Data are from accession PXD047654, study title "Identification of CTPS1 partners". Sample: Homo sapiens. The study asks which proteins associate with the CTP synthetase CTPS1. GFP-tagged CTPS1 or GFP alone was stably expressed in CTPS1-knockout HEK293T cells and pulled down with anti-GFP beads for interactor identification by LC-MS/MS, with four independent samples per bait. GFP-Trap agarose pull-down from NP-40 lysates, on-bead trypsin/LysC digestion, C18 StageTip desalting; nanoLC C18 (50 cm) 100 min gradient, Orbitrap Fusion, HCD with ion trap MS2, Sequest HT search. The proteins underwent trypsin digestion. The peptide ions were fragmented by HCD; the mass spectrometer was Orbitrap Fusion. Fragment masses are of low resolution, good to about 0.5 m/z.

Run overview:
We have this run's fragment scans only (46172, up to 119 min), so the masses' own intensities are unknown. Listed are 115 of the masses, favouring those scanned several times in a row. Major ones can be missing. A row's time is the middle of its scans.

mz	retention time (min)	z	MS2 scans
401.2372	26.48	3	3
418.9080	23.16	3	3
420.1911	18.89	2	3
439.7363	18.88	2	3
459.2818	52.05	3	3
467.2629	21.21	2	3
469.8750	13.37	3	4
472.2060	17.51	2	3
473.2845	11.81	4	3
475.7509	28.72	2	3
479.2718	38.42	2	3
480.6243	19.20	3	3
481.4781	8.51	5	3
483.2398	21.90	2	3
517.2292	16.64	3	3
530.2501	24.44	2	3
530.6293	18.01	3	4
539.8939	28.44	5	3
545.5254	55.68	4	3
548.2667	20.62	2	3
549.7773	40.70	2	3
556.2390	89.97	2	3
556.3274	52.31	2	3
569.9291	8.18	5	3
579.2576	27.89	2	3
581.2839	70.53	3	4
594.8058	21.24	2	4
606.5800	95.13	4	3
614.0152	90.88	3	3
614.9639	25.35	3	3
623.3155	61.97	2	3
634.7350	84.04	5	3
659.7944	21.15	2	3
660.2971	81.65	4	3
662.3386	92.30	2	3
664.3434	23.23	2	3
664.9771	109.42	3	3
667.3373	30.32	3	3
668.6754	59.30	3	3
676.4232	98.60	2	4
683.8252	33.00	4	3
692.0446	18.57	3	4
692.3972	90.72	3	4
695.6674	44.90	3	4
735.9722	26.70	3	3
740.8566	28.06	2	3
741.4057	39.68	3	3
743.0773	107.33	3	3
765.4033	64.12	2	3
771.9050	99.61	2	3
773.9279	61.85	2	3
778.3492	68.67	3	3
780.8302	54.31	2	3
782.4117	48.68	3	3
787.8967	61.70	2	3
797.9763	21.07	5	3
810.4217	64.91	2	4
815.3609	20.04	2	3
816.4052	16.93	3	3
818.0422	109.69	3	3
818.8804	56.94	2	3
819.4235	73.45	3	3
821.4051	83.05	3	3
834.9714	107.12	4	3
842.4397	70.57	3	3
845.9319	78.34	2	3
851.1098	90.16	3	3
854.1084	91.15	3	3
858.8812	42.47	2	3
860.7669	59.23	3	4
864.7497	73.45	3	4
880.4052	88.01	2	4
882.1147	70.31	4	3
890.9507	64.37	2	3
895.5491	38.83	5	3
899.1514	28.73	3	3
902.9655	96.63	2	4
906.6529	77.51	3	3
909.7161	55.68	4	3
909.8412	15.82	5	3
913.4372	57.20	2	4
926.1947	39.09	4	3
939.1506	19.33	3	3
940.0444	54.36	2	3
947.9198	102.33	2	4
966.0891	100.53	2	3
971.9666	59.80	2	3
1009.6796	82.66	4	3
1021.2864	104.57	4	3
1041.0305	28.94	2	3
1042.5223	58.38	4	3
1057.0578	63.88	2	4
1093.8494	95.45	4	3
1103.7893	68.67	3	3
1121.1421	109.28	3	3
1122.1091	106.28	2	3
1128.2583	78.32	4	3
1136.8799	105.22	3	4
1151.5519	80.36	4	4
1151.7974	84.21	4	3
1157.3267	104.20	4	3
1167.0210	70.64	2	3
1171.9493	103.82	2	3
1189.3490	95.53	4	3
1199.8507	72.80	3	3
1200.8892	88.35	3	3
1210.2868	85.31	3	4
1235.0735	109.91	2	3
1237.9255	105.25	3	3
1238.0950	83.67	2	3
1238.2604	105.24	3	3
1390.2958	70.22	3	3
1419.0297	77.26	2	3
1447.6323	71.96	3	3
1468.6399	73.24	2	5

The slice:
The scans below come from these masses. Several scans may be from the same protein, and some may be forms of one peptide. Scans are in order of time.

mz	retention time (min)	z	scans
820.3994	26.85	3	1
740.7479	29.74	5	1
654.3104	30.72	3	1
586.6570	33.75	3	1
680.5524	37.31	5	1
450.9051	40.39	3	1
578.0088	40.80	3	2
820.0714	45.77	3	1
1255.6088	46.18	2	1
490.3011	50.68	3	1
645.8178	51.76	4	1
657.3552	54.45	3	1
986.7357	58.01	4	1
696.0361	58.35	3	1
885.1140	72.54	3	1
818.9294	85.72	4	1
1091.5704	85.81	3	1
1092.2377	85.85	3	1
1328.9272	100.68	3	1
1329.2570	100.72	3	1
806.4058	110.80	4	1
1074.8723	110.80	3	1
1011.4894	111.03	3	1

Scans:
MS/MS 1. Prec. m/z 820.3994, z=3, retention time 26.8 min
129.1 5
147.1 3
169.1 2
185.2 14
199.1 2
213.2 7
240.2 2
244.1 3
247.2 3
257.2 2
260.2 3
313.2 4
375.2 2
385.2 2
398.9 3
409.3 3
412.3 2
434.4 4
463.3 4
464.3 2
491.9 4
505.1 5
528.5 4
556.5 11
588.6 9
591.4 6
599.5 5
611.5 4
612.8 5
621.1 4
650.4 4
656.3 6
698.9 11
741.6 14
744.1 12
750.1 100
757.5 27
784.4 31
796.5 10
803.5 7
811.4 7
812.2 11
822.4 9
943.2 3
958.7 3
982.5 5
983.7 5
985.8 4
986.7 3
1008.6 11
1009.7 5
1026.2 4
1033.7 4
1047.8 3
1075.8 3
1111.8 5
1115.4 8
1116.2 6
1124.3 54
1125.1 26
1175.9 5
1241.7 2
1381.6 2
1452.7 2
Ions assigned:
  463.3 y4
  591.4 y5
  434.4 y7(2+)
  982.5 y8
  491.9 y8(2+)
  1026.2 y17(2+)
  1075.8 y18(2+)
  1124.3 y19(2+)
  750.1 y19(3+)
  213.2 b2
  409.3 b4
  1008.6 b9
  244.1 y2-H2O
  185.2 a2
  744.1 y19-H2O(3+) or y19-NH3(3+)
  1115.4 y19-H2O(2+) or y19-NH3(2+)
  1009.7 b9+i
Best match: LVPVERNAEPDEQDFEKSNSR
Reliability: good

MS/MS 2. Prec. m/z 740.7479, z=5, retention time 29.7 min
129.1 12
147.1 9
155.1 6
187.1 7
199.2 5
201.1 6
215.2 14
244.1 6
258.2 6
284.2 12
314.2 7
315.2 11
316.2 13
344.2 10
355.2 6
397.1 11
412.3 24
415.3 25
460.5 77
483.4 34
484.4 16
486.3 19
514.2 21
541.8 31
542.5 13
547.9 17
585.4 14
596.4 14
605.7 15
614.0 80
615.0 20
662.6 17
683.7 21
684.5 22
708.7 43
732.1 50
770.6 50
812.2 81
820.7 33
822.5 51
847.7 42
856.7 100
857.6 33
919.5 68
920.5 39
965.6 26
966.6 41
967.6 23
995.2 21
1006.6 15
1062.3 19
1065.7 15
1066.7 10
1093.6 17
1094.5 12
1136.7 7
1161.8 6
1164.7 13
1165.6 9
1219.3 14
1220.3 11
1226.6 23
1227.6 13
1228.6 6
Ions assigned:
  147.1 y1
  596.4 y5
  822.5 y7
  919.5 y8
  460.5 y8(2+)
  1006.6 y9
  1093.6 y10
  1164.7 y11
  995.2 y19(2+)
  1226.6 b10
  614.0 b10(2+)
  662.6 b11(2+)
  770.6 b13(2+)
  856.7 b15(2+)
  1062.3 b19(2+)
  708.7 b19(3+)
  732.1 b20(3+)
  1161.8 b21(2+)
  1219.3 b22(2+)
  129.1 y1-H2O
  258.2 y2-NH3
  920.5 y8+i
  1165.6 y11+i
  1227.6 b10+i
Best match: LHREFHHGPDPTDTAPGEQAQDVASSPPESSFQK
Reliability: firm

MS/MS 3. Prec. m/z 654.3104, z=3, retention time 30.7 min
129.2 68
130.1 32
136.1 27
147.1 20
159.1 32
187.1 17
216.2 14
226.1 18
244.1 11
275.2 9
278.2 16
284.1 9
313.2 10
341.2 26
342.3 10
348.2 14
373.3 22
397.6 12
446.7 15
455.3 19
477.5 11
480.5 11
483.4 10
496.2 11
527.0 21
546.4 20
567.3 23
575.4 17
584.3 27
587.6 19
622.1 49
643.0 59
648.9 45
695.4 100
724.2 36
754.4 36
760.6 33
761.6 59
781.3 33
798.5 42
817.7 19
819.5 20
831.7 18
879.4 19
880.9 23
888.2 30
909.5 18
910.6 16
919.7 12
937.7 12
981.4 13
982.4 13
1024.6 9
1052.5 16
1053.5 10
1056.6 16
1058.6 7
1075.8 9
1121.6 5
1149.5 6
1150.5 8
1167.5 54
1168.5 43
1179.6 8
Ions assigned:
  147.1 y1
  695.4 y6
  909.5 y8
  455.3 y8(2+)
  1024.6 y9
  888.2 y15(2+)
  1052.5 b8
  527.0 b8(2+)
  1167.5 b9
  584.3 b9(2+)
  129.2 y1-H2O
  284.1 b2-NH3
  1149.5 b9-H2O
  1150.5 b9-NH3
  575.4 b9-H2O(2+)
  136.1 imm(Y)
  159.1 imm(W)
  1053.5 b8+i
  1168.5 b9+i
Best match: WNTRESYDDVSSFRAK
Reliability: good

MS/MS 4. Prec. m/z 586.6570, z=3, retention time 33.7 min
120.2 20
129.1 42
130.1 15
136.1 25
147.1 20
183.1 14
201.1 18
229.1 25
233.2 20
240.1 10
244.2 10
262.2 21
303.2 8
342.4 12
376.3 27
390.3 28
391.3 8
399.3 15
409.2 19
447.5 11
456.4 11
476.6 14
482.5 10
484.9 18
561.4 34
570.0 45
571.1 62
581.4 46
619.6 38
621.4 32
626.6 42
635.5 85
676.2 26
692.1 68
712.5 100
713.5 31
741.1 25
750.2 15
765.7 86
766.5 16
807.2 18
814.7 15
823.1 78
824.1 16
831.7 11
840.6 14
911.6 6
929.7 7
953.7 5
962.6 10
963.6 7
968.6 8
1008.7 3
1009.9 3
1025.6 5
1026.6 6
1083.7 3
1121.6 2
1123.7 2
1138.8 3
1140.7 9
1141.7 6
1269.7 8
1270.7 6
Ions assigned:
  147.1 y1
  303.2 y2
  712.5 y6
  840.6 y7
  968.6 y8
  484.9 y8(2+)
  1083.7 y9
  1140.7 y10
  571.1 y10(2+)
  1269.7 y11
  635.5 y11(2+)
  692.1 y12(2+)
  765.7 y13(2+)
  823.1 y14(2+)
  229.1 b2
  376.3 b3
  129.1 y1-H2O
  1123.7 y10-NH3
  626.6 y11-H2O(2+)
  201.1 a2
  120.2 imm(F)
  713.5 y6+i
  1141.7 y10+i
  1270.7 y11+i
Best match: LDFLEGDQKPLAQRK
Reliability: firm

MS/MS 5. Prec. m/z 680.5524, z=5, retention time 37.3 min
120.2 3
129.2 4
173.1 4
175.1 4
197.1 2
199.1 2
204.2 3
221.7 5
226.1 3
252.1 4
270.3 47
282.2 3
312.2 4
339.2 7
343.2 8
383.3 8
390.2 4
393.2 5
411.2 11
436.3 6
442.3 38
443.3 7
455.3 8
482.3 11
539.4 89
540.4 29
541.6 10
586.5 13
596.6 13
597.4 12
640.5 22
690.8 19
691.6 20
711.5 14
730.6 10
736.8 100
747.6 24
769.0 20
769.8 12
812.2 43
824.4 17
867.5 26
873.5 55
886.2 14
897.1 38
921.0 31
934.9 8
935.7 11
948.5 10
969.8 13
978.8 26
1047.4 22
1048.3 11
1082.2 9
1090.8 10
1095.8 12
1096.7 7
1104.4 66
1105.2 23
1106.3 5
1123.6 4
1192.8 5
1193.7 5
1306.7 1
Ions assigned:
  175.1 y1
  173.1 y3(2+)
  442.3 y4
  221.7 y4(2+)
  539.4 y5
  270.3 y5(2+)
  640.5 y6
  711.5 y7
  1306.7 y13
  1082.2 y21(2+)
  252.1 b2
  690.8 b14(2+)
  747.6 b15(2+)
  812.2 b16(2+)
  934.9 b18(2+)
  978.8 b19(2+)
  1047.4 b20(2+)
  1104.4 b21(2+)
  736.8 b21(3+)
  769.0 b22(3+)
  873.5 b25(3+)
  897.1 b26(3+)
  390.2 b3-H2O
  969.8 b19-H2O(2+)
  120.2 imm(F)
  443.3 y4+i
  540.4 y5+i
Best match: NHRVSAGR[Methyl]GSISSGLEFVSHNPPSEAATPPVAR
Reliability: tentative
Lower-ranked matches: NHR[Methyl]VSAGRGSISSGLEFVSHNPPSEAATPPVAR (speculative)

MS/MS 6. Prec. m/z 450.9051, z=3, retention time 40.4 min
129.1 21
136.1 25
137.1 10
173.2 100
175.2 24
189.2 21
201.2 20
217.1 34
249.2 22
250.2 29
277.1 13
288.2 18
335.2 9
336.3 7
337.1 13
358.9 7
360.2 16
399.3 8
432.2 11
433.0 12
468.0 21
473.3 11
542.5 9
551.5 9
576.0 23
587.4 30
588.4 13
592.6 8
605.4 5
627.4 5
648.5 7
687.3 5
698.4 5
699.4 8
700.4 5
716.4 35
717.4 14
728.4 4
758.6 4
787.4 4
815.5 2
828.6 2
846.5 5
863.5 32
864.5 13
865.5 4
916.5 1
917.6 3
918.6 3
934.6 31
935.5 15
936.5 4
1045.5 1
Ions assigned:
  175.2 y1
  360.2 y3
  473.3 y4
  587.4 y5
  716.4 y6
  358.9 y6(2+)
  863.5 y7
  432.2 y7(2+)
  934.6 y8
  468.0 y8(2+)
  576.0 y10(2+)
  201.2 b2
  288.2 b3
  698.4 y6-H2O
  699.4 y6-NH3
  846.5 y7-NH3
  916.5 y8-H2O
  917.6 y8-NH3
  1045.5 y9-H2O
  399.3 b4-H2O
  173.2 a2
  588.4 y5+i
  700.4 y6-NH3+i
  717.4 y6+i
  864.5 y7+i
  935.5 y8+i
Best match: SLSEAFENLGKR
Reliability: firm

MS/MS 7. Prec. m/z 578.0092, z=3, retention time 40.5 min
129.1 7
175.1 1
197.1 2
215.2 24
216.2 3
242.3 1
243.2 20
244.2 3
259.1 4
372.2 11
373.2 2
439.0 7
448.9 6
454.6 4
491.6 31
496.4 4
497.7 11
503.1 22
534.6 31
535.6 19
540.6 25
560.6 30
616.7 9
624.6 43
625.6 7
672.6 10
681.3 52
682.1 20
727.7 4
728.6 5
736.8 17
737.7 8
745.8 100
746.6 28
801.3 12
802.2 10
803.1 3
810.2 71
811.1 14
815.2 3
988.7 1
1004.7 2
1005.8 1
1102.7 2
Ions assigned:
  728.6 y6
  815.2 y7
  745.8 y13(2+)
  497.7 y13(3+)
  1004.7 b10
  503.1 b10(2+)
  672.6 b13(2+)
  372.2 y3-NH3
  616.7 y11-H2O(2+) or y11-NH3(2+)
  373.2 y3-NH3+i
  1005.8 b10+i
Best match: AGLKLALHLSEIPNQK
Reliability: firm

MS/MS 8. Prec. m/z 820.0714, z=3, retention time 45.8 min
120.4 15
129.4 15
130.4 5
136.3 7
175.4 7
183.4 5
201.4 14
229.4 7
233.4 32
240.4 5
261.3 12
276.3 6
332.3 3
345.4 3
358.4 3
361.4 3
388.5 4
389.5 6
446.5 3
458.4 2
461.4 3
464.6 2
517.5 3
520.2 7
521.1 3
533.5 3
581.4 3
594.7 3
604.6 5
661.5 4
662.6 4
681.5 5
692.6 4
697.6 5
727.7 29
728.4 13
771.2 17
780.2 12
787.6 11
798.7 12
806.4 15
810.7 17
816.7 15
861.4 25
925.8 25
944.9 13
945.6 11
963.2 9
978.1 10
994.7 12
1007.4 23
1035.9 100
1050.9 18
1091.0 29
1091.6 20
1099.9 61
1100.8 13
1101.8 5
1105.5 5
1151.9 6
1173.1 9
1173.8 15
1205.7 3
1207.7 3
Ions assigned:
  388.5 y3
  517.5 y4
  1205.7 y10
  681.5 y11(2+)
  810.7 y13(2+)
  861.4 y14(2+)
  925.8 y15(2+)
  1007.4 y16(2+)
  1173.1 y19(2+)
  261.3 b2
  233.4 a2
  361.4 a3
  1035.9 b17(2+) or y17(2+)
  1099.9 b18(2+) or y18(2+)
Best match: LFQGYETEEREETELSEKIK
Reliability: firm

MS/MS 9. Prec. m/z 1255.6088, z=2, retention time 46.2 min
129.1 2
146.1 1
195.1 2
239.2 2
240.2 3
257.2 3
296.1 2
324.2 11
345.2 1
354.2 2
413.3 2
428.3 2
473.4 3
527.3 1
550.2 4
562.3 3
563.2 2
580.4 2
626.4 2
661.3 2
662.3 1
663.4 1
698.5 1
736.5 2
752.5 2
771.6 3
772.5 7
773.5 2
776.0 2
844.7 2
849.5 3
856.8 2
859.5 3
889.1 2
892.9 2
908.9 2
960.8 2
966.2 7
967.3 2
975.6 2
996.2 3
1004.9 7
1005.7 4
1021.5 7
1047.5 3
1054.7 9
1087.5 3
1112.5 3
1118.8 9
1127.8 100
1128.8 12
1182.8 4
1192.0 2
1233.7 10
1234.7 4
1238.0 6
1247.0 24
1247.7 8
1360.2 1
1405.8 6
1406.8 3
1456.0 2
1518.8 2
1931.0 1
Ions assigned:
  345.2 y3
  473.4 y4
  772.5 y7
  859.5 y8
  1047.5 y10
  1233.7 y12
  1405.8 y14
  966.2 y18(2+)
  1127.8 y21(2+)
  257.2 b2
  354.2 b3
  580.4 b5
  129.1 y1-H2O
  1021.5 y19-H2O(2+)
  1118.8 y21-H2O(2+)
  239.2 b2-H2O
  240.2 b2-NH3
  562.3 b5-H2O
  975.6 b8-NH3
  1087.5 b9-H2O
  1247.0 parent-H2O(2+)
  773.5 y7+i
  1234.7 y12+i
  1406.8 y14+i
Best match: QQPPEPEWIGDGESTSPSDKVVK
Reliability: firm

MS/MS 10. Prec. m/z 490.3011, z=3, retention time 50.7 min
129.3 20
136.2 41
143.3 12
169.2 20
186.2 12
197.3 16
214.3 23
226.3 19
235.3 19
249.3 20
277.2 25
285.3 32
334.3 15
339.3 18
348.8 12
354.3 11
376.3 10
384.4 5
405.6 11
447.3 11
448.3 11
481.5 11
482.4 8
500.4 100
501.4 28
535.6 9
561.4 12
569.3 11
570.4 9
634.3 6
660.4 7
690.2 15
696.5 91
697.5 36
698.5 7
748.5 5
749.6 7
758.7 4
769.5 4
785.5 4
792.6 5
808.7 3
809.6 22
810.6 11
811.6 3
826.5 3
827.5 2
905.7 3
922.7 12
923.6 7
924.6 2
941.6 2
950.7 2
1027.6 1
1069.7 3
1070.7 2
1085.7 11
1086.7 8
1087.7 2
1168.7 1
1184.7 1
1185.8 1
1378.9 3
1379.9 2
Ions assigned:
  500.4 y4
  696.5 y6
  348.8 y6(2+)
  809.6 y7
  405.6 y7(2+)
  922.7 y8
  1085.7 y9
  1184.7 y10
  214.3 b2
  285.3 b3
  143.3 b3(2+)
  384.4 b4
  660.4 b6
  792.6 y7-NH3
  905.7 y8-NH3
  197.3 b2-NH3
  186.2 a2
  136.2 imm(Y)
  501.4 y4+i
  697.5 y6+i
  810.6 y7+i
  923.6 y8+i
  1086.7 y9+i
Best match: VNAVYLLPVPKQK
Reliability: firm

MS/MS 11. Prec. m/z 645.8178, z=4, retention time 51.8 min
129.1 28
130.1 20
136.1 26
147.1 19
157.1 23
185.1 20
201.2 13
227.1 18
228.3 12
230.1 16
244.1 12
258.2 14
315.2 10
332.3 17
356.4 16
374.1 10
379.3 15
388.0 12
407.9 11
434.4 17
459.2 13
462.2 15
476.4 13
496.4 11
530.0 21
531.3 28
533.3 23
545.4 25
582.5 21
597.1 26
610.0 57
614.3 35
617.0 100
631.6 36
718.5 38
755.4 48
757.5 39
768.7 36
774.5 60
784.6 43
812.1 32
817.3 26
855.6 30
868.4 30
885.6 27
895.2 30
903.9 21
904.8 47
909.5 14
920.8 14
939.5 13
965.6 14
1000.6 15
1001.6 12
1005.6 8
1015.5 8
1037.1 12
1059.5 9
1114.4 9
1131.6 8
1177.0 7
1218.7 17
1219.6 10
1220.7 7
Ions assigned:
  531.3 y4
  757.5 y6
  885.6 y7
  1000.6 y8
  1131.6 y9
  1218.7 y10
  610.0 y10(2+)
  768.7 y13(2+)
  812.1 y14(2+)
  855.6 y15(2+)
  784.6 y20(3+)
  230.1 b2
  533.3 b4
  774.5 b6
  388.0 b6(2+)
  157.1 y1-H2O
  1015.5 y18-H2O(2+)
  1001.6 y8+i
  1219.6 y10+i
Best match: NDFRLQPSSTSESMDQLLNKNR
Reliability: firm

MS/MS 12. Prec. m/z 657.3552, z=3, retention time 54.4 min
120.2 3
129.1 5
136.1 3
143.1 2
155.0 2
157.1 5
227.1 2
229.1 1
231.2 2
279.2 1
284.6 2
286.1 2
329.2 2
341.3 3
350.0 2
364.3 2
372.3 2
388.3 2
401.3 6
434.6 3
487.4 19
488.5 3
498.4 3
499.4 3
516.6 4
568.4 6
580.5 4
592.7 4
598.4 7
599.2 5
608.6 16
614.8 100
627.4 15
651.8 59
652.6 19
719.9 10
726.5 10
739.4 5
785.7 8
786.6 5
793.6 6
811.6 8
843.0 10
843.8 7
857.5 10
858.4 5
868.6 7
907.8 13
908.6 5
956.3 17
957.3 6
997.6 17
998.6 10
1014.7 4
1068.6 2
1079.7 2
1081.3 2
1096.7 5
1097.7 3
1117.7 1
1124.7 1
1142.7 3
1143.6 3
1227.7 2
Ions assigned:
  401.3 y3
  487.4 y8(2+)
  580.5 y10(2+)
  843.0 y15(2+)
  907.8 y16(2+)
  498.4 b4
  627.4 b5
  811.6 b7
  868.6 b8
  997.6 b9
  499.4 b9(2+)
  1096.7 b10
  1227.7 b11
  614.8 b11(2+)
  785.7 b14(2+)
  608.6 b16(3+)
  726.5 y6-NH3
  857.5 y7-NH3
  1142.7 y10-NH3
  1079.7 b10-NH3
  651.8 parent-H2O(3+)
  858.4 y7-NH3+i
  998.6 b9+i
  1097.7 b10+i
  1143.6 y10-NH3+i
Best match: REVLEALGEVMVSRPRE
Reliability: firm

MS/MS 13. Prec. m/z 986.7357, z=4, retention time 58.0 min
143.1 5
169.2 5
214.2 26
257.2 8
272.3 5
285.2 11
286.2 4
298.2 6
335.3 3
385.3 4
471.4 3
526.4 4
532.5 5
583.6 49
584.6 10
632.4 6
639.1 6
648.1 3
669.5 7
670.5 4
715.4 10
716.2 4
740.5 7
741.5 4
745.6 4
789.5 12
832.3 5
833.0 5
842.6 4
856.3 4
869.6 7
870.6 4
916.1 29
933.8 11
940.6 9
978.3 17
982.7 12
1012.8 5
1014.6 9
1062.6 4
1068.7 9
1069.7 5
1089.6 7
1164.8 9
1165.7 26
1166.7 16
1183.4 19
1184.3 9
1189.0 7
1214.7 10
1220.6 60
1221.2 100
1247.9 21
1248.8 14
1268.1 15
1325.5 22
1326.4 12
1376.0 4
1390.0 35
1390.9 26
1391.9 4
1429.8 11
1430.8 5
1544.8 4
Ions assigned:
  272.3 y2
  385.3 y3
  532.5 y4
  669.5 y5
  335.3 y5(2+)
  740.5 y6
  869.6 y7
  940.6 y8
  1068.7 y10
  1165.7 y11
  583.6 y11(2+)
  648.1 y12(2+)
  1220.6 y35(3+)
  143.1 b2
  214.2 b3
  285.2 b4
  1325.5 b27(2+)
  1390.0 b28(2+)
  978.3 b30(3+)
  257.2 a4
  1268.1 b26(2+) or y37(3+)
  670.5 y5+i
  870.6 y7+i
  1069.7 y10+i
  1166.7 y11+i
Best match: AAAAPAGGNPEQRLDYERAAALGGPEDEPGAAEAHFLPR as its M+1 isotope
Reliability: good

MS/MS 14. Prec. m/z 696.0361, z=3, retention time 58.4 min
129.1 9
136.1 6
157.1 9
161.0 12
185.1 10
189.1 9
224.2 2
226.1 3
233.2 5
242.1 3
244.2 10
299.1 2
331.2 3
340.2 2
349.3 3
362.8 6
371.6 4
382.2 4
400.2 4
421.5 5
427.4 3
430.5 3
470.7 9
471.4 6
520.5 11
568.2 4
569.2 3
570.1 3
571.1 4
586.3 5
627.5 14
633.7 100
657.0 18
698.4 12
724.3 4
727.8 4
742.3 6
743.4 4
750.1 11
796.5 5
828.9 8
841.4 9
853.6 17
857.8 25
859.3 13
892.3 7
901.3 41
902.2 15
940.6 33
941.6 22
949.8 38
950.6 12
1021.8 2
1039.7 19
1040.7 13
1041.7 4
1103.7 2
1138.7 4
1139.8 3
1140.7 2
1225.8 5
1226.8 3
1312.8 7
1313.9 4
Ions assigned:
  244.2 y2
  331.2 y3
  349.3 y6(2+)
  796.5 y7
  853.6 y8
  940.6 y9
  1039.7 y10
  520.5 y10(2+)
  1138.7 y11
  570.1 y11(2+)
  1225.8 y12
  1312.8 y13
  657.0 y13(2+)
  750.1 y14(2+)
  857.8 y17(2+)
  901.3 y18(2+)
  949.8 y19(2+)
  633.7 y19(3+)
  189.1 b2
  129.1 y1-H2O
  941.6 y9+i
  1040.7 y10+i
  1139.8 y11+i
  1226.8 y12+i
  1313.9 y13+i
Best match: TSPSGGTWSSVVSGVPRLSPK
Reliability: firm

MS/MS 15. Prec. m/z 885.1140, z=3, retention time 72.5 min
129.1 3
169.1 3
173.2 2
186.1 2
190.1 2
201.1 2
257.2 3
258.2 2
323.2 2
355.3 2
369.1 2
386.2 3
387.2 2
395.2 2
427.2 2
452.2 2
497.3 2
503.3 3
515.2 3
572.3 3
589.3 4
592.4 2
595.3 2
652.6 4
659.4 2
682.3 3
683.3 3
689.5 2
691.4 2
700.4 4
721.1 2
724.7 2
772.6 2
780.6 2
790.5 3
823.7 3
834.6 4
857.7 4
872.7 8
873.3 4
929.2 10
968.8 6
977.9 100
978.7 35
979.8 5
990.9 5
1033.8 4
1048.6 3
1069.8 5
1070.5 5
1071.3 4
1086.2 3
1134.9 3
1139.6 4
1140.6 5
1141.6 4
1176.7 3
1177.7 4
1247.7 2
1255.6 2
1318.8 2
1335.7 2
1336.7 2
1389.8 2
Ions assigned:
  503.3 y4
  689.5 y6
  1176.7 y11
  1247.7 y12
  1318.8 y13
  1389.8 y14
  780.6 y16(2+)
  929.2 y19(2+)
  977.9 y20(2+)
  1134.9 y23(2+)
  257.2 b3
  386.2 b4
  515.2 b5
  572.3 b6
  700.4 b7
  1335.7 b14
  497.3 b5-H2O
  682.3 b7-H2O
  1336.7 b14+i
Best match: AGQEEGQPPAEGLAAASVVMAADRSLK
Reliability: firm

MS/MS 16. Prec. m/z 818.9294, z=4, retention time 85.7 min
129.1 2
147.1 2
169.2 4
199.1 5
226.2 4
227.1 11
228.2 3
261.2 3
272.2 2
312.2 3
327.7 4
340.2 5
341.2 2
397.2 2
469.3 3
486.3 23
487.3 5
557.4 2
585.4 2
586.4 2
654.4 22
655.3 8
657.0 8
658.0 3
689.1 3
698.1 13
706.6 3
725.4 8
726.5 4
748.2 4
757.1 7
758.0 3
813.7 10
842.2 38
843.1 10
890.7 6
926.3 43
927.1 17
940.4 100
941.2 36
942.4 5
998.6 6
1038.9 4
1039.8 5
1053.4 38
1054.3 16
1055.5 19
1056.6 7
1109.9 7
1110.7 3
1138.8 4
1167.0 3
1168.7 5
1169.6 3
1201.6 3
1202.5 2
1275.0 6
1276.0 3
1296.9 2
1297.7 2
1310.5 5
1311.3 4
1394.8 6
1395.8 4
Ions assigned:
  147.1 y1
  261.2 y2
  486.3 y4
  557.4 y5
  654.4 y6
  327.7 y6(2+)
  725.4 y7
  998.6 y10
  1055.5 y11
  1168.7 y12
  1297.7 y13
  698.1 y14(2+)
  272.2 b2
  657.0 b10(2+)
  706.6 b11(2+)
  757.1 b12(2+)
  813.7 b13(2+)
  842.2 b14(2+)
  890.7 b15(2+)
  940.4 b16(2+)
  1053.4 b18(2+)
  469.3 y4-NH3
  487.3 y4+i
  655.3 y6+i
  726.5 y7+i
  1169.6 y12+i
Best match: RDLEWVERLDVTLGPVPEIGGSEAPAPQNK
Reliability: firm

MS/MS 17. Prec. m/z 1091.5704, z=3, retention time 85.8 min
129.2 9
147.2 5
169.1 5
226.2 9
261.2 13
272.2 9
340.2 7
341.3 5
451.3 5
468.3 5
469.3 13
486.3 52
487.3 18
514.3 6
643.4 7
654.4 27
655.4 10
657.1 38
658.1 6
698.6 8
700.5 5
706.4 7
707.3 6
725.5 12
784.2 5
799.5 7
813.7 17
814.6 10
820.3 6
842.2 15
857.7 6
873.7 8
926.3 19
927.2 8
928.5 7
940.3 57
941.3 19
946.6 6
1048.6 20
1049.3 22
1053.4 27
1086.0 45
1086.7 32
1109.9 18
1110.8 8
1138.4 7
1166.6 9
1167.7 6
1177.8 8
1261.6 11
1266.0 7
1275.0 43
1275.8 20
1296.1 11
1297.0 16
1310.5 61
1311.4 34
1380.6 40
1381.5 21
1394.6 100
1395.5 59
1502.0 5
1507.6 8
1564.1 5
Same neutral mass as scan 16, in a different charge state and at about the same time. Recurring here: scan 16's b14(2+), b16(2+), b18(2+), y1, y2, y4, y6 and y7.
Ions assigned:
  147.2 y1
  261.2 y2
  486.3 y4
  654.4 y6
  725.5 y7
  1394.6 y14
  1380.6 y26(2+)
  272.2 b2
  514.3 b4
  700.5 b5
  799.5 b6
  928.5 b7
  657.1 b10(2+)
  706.4 b11(2+)
  813.7 b13(2+)
  842.2 b14(2+)
  940.3 b16(2+)
  1053.4 b18(2+)
  1109.9 b19(2+)
  1138.4 b20(2+)
  1166.6 b21(2+)
  1275.0 b23(2+)
  1310.5 b24(2+)
  1564.1 b29(2+)
  468.3 y4-H2O
  469.3 y4-NH3
  129.2 a1 or y1-H2O
  487.3 y4+i
  655.4 y6+i
  1395.5 y14+i
Best match: RDLEWVERLDVTLGPVPEIGGSEAPAPQNK
Reliability: firm

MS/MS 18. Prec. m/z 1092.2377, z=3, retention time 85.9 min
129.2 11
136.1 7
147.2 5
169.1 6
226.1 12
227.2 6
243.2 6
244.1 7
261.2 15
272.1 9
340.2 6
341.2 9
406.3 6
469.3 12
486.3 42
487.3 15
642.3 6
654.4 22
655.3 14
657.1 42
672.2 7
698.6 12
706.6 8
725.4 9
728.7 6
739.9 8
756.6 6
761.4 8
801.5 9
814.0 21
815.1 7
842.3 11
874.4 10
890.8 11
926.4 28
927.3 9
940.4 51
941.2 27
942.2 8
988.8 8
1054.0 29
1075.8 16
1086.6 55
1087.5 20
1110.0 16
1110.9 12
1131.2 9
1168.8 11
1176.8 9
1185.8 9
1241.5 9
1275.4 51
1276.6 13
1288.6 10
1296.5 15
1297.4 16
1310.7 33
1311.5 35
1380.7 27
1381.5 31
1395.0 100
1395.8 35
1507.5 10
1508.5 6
Ions assigned:
  147.2 y1
  261.2 y2
  486.3 y4
  654.4 y6
  725.4 y7
  1168.8 y12
  272.1 b2
  657.1 b10(2+)
  706.6 b11(2+)
  842.3 b14(2+)
  890.8 b15(2+)
  940.4 b16(2+)
  988.8 b17(2+)
  1110.0 b19(2+)
  243.2 y2-H2O
  469.3 y4-NH3
  129.2 a1 or y1-H2O
  487.3 y4+i
Best match: RDLEWVERLDVTLGPVPEIGGSEAPAPQNK as its M+2 isotope
Reliability: firm

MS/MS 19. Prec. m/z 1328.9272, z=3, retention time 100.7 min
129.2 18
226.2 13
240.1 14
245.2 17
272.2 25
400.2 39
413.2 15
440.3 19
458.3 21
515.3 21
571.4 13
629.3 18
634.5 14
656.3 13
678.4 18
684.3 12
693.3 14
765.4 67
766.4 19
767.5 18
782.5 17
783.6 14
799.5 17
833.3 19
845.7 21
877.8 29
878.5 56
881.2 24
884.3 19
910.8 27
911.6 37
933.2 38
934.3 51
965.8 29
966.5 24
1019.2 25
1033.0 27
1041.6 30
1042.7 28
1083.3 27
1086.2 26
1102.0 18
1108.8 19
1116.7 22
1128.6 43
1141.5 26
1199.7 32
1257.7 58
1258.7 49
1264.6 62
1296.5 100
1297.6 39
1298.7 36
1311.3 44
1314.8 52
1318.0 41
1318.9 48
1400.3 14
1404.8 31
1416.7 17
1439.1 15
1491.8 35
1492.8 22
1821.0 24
Ions assigned:
  272.2 y2
  400.2 y3
  515.3 y4
  678.4 y5
  765.4 y6
  878.5 y7
  1041.6 y8
  1128.6 y9
  1257.7 y10
  1404.8 y11
  1491.8 y12
  458.3 b5
  782.5 b8
  911.6 b9
  571.4 b11(2+)
  881.2 b16(2+)
  1019.2 b18(2+)
  1083.3 b19(2+)
  629.3 y10(2+) or b12(2+)
  1821.0 y15 or y30(2+)
  766.4 y6+i
  1258.7 y10+i
  1492.8 y12+i
Best match: SLGSLPKVEETDMEDEFEQPTMSFESYLSYDQPR
Reliability: firm

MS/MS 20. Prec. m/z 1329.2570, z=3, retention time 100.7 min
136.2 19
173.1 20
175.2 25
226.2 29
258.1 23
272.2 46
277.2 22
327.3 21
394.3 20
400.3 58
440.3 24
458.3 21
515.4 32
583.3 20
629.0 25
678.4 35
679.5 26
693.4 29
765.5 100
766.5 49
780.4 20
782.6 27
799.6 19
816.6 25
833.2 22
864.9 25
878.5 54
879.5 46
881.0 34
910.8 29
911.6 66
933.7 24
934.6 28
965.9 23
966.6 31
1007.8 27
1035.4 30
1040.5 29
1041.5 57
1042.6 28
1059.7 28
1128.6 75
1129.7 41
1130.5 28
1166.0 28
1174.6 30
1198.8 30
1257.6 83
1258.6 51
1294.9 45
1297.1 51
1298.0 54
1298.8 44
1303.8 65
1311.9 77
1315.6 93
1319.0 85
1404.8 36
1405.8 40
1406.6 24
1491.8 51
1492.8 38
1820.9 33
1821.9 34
Compared with scan 19, the neutral mass is about 0.99 Da heavier. Shared peaks include scan 19's y5, y6, y7, y8, y9, y10, y11 and y12.
Ions assigned:
  175.2 y1
  272.2 y2
  400.3 y3
  515.4 y4
  678.4 y5
  765.5 y6
  878.5 y7
  1041.5 y8
  1128.6 y9
  1257.6 y10
  1404.8 y11
  1491.8 y12
  1820.9 y15
  258.1 b3
  458.3 b5
  782.6 b8
  911.6 b9
  629.0 b12(2+)
  816.6 b15(2+)
  881.0 b16(2+)
  327.3 b4-H2O
  173.1 a2 or b4(2+)
  136.2 imm(Y)
  766.5 y6+i
  1042.6 y8+i
  1129.7 y9+i
  1258.6 y10+i
  1492.8 y12+i
  1821.9 y15+i
Best match: SLGSLPKVEETDMEDEFEQ[Deamidated]PTMSFESYLSYDQPR
Reliability: fair
Lower-ranked matches: SLGSLPKVEETDMEDEFEQPTMSFESYLSYDQPR as its M+1 isotope (speculative)

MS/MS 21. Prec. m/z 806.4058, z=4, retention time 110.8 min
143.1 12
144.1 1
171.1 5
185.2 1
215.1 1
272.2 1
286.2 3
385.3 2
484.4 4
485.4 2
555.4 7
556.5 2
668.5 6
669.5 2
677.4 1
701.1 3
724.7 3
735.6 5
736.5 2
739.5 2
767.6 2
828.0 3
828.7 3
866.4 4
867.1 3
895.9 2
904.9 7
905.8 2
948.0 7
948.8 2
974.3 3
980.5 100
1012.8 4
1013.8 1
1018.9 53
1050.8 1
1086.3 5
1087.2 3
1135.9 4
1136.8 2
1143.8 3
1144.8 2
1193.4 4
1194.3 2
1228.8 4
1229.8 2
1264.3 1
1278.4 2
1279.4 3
Ions assigned:
  272.2 y2
  385.3 y3
  484.4 y4
  555.4 y5
  668.5 y6
  767.6 y7
  171.1 b2
  286.2 b3
  1193.4 b20(2+)
  1228.8 b21(2+)
  143.1 a2
  485.4 y4+i
  556.5 y5+i
  669.5 y6+i
Best match: AVDPEDDFQREMSFYRQAQAAVLAVLPR
Reliability: firm

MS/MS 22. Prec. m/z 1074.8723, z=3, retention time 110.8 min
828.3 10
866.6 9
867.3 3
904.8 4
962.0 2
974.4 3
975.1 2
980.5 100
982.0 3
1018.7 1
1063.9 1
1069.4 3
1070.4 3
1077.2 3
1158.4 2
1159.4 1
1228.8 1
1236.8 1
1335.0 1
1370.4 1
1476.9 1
Ions assigned:
  866.6 y22(3+)
  904.8 y23(3+)
Best match: AVDPEDDFQREMSFYRQAQAAVLAVLPR
Reliability: tentative

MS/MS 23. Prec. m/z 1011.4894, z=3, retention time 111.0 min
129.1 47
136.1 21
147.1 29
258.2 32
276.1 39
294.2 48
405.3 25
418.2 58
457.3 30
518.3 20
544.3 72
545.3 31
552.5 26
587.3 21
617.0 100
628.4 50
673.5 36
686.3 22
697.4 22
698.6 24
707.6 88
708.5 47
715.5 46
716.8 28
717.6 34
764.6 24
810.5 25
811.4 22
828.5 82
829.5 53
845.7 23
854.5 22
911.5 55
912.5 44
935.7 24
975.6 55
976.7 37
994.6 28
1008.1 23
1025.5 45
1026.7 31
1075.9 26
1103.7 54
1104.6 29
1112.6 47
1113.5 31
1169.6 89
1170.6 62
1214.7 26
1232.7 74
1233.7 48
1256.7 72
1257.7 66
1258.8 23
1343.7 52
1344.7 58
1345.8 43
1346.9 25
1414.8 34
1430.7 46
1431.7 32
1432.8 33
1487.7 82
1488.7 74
Ions assigned:
  147.1 y1
  294.2 y2
  457.3 y3
  544.3 y4
  707.6 y5
  854.5 y6
  911.5 y7
  1025.5 y8
  1112.6 y9
  1169.6 y10
  1256.7 y11
  1343.7 y12
  1430.7 y13
  1487.7 y14
  418.2 b4
  258.2 b5(2+)
  628.4 b6
  715.5 b7
  828.5 b8
  975.6 b9
  1103.7 b10
  552.5 b10(2+)
  1232.7 b11
  617.0 b11(2+)
  673.5 b12(2+)
  1432.8 b13
  716.8 b13(2+)
  845.7 b16(2+)
  129.1 y1-H2O
  697.4 b7-H2O
  810.5 b8-H2O
  1214.7 b11-H2O
  1414.8 b13-H2O
  764.6 b14-H2O(2+)
  136.1 imm(Y)
  545.3 y4+i
  708.5 y5+i
  829.5 b8+i
  976.7 b9+i
  1026.7 y8+i
  1104.6 b10+i
  1113.5 y9+i
  1170.6 y10+i
  1233.7 b11+i
  1257.7 y11+i
  1431.7 y13+i
  1488.7 y14+i
Best match: KSSDPLSLFQELSLGSSSGSNGFYSYFK
Reliability: firm

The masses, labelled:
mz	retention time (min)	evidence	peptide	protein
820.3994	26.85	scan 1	LVPVERNAEPDEQDFEKSNSR	ELOA
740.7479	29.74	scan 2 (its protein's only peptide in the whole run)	LHREFHHGPDPTDTAPGEQAQDVASSPPESSFQK	ERP44 (rests on one peptide)
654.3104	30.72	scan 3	WNTRESYDDVSSFRAK	EBNA1BP2
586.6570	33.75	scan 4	LDFLEGDQKPLAQRK	EBNA1BP2
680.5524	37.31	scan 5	NHRVSAGR[Methyl]GSISSGLEFVSHNPPSEAATPPVAR (only a guess)	ATXN2, if the peptide is right
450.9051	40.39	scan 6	SLSEAFENLGKR	HJURP
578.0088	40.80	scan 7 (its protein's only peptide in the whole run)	AGLKLALHLSEIPNQK	MAPDA (rests on one peptide)
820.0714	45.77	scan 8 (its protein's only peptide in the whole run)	LFQGYETEEREETELSEKIK	MSL1 (rests on one peptide)
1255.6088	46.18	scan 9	QQPPEPEWIGDGESTSPSDKVVK	ABCF1
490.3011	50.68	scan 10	VNAVYLLPVPKQK	HELZ
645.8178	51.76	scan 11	NDFRLQPSSTSESMDQLLNKNR	ATXN2
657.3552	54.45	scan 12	REVLEALGEVMVSRPRE	ABCF1
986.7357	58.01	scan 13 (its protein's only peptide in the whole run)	AAAAPAGGNPEQRLDYERAAALGGPEDEPGAAEAHFLPR as its M+1 isotope	MSL1 (rests on one peptide)
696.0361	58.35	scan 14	TSPSGGTWSSVVSGVPRLSPK	ATXN2
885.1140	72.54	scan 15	AGQEEGQPPAEGLAAASVVMAADRSLK	TSPYL1
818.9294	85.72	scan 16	RDLEWVERLDVTLGPVPEIGGSEAPAPQNK	EBNA1BP2
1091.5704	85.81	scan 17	RDLEWVERLDVTLGPVPEIGGSEAPAPQNK	EBNA1BP2
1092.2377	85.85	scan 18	RDLEWVERLDVTLGPVPEIGGSEAPAPQNK as its M+2 isotope	EBNA1BP2
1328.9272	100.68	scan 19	SLGSLPKVEETDMEDEFEQPTMSFESYLSYDQPR	ELOA
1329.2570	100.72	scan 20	SLGSLPKVEETDMEDEFEQ[Deamidated]PTMSFESYLSYDQPR (modification uncertain)	ELOA
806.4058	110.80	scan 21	AVDPEDDFQREMSFYRQAQAAVLAVLPR	EBNA1BP2
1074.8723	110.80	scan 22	AVDPEDDFQREMSFYRQAQAAVLAVLPR (uncertain)	EBNA1BP2, if the peptide is right
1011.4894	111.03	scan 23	KSSDPLSLFQELSLGSSSGSNGFYSYFK	HELZ

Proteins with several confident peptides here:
- Scans 1, 19 and 20: 2 peptides of Elongin-A (ELOA, Q14241). These scans cover residues 75-95 and 384-417 of its 772 residues.
- Scans 3, 4, 16, 17, 18 and 21: 4 peptides of Probable rRNA-processing protein EBP2 (EBNA1BP2, Q99848). These scans cover residues 62-91, 95-122, 210-224 and 259-274 of its 306 residues. Scan 22 may belong here too.
- Scans 8 and 13: 2 peptides of Male-specific lethal 1 homolog (MSL1, Q68DK7). These scans cover residues 10-48 and 282-301 of its 614 residues.
- Scans 9 and 12: 2 peptides of ATP-binding cassette sub-family F member 1 (ABCF1, Q8NE71). These scans cover residues 7-29 and 829-845 of its 845 residues.
- Scans 10 and 23: 2 peptides of Probable helicase with zinc finger domain (HELZ, P42694). These scans cover residues 531-543 and 1915-1942 of its 1942 residues.
- Scans 11 and 14: 2 peptides of Ataxin-2 (ATXN2, Q99700). These scans cover residues 666-686 and 802-823 of its 1313 residues. Scan 5 may belong here too.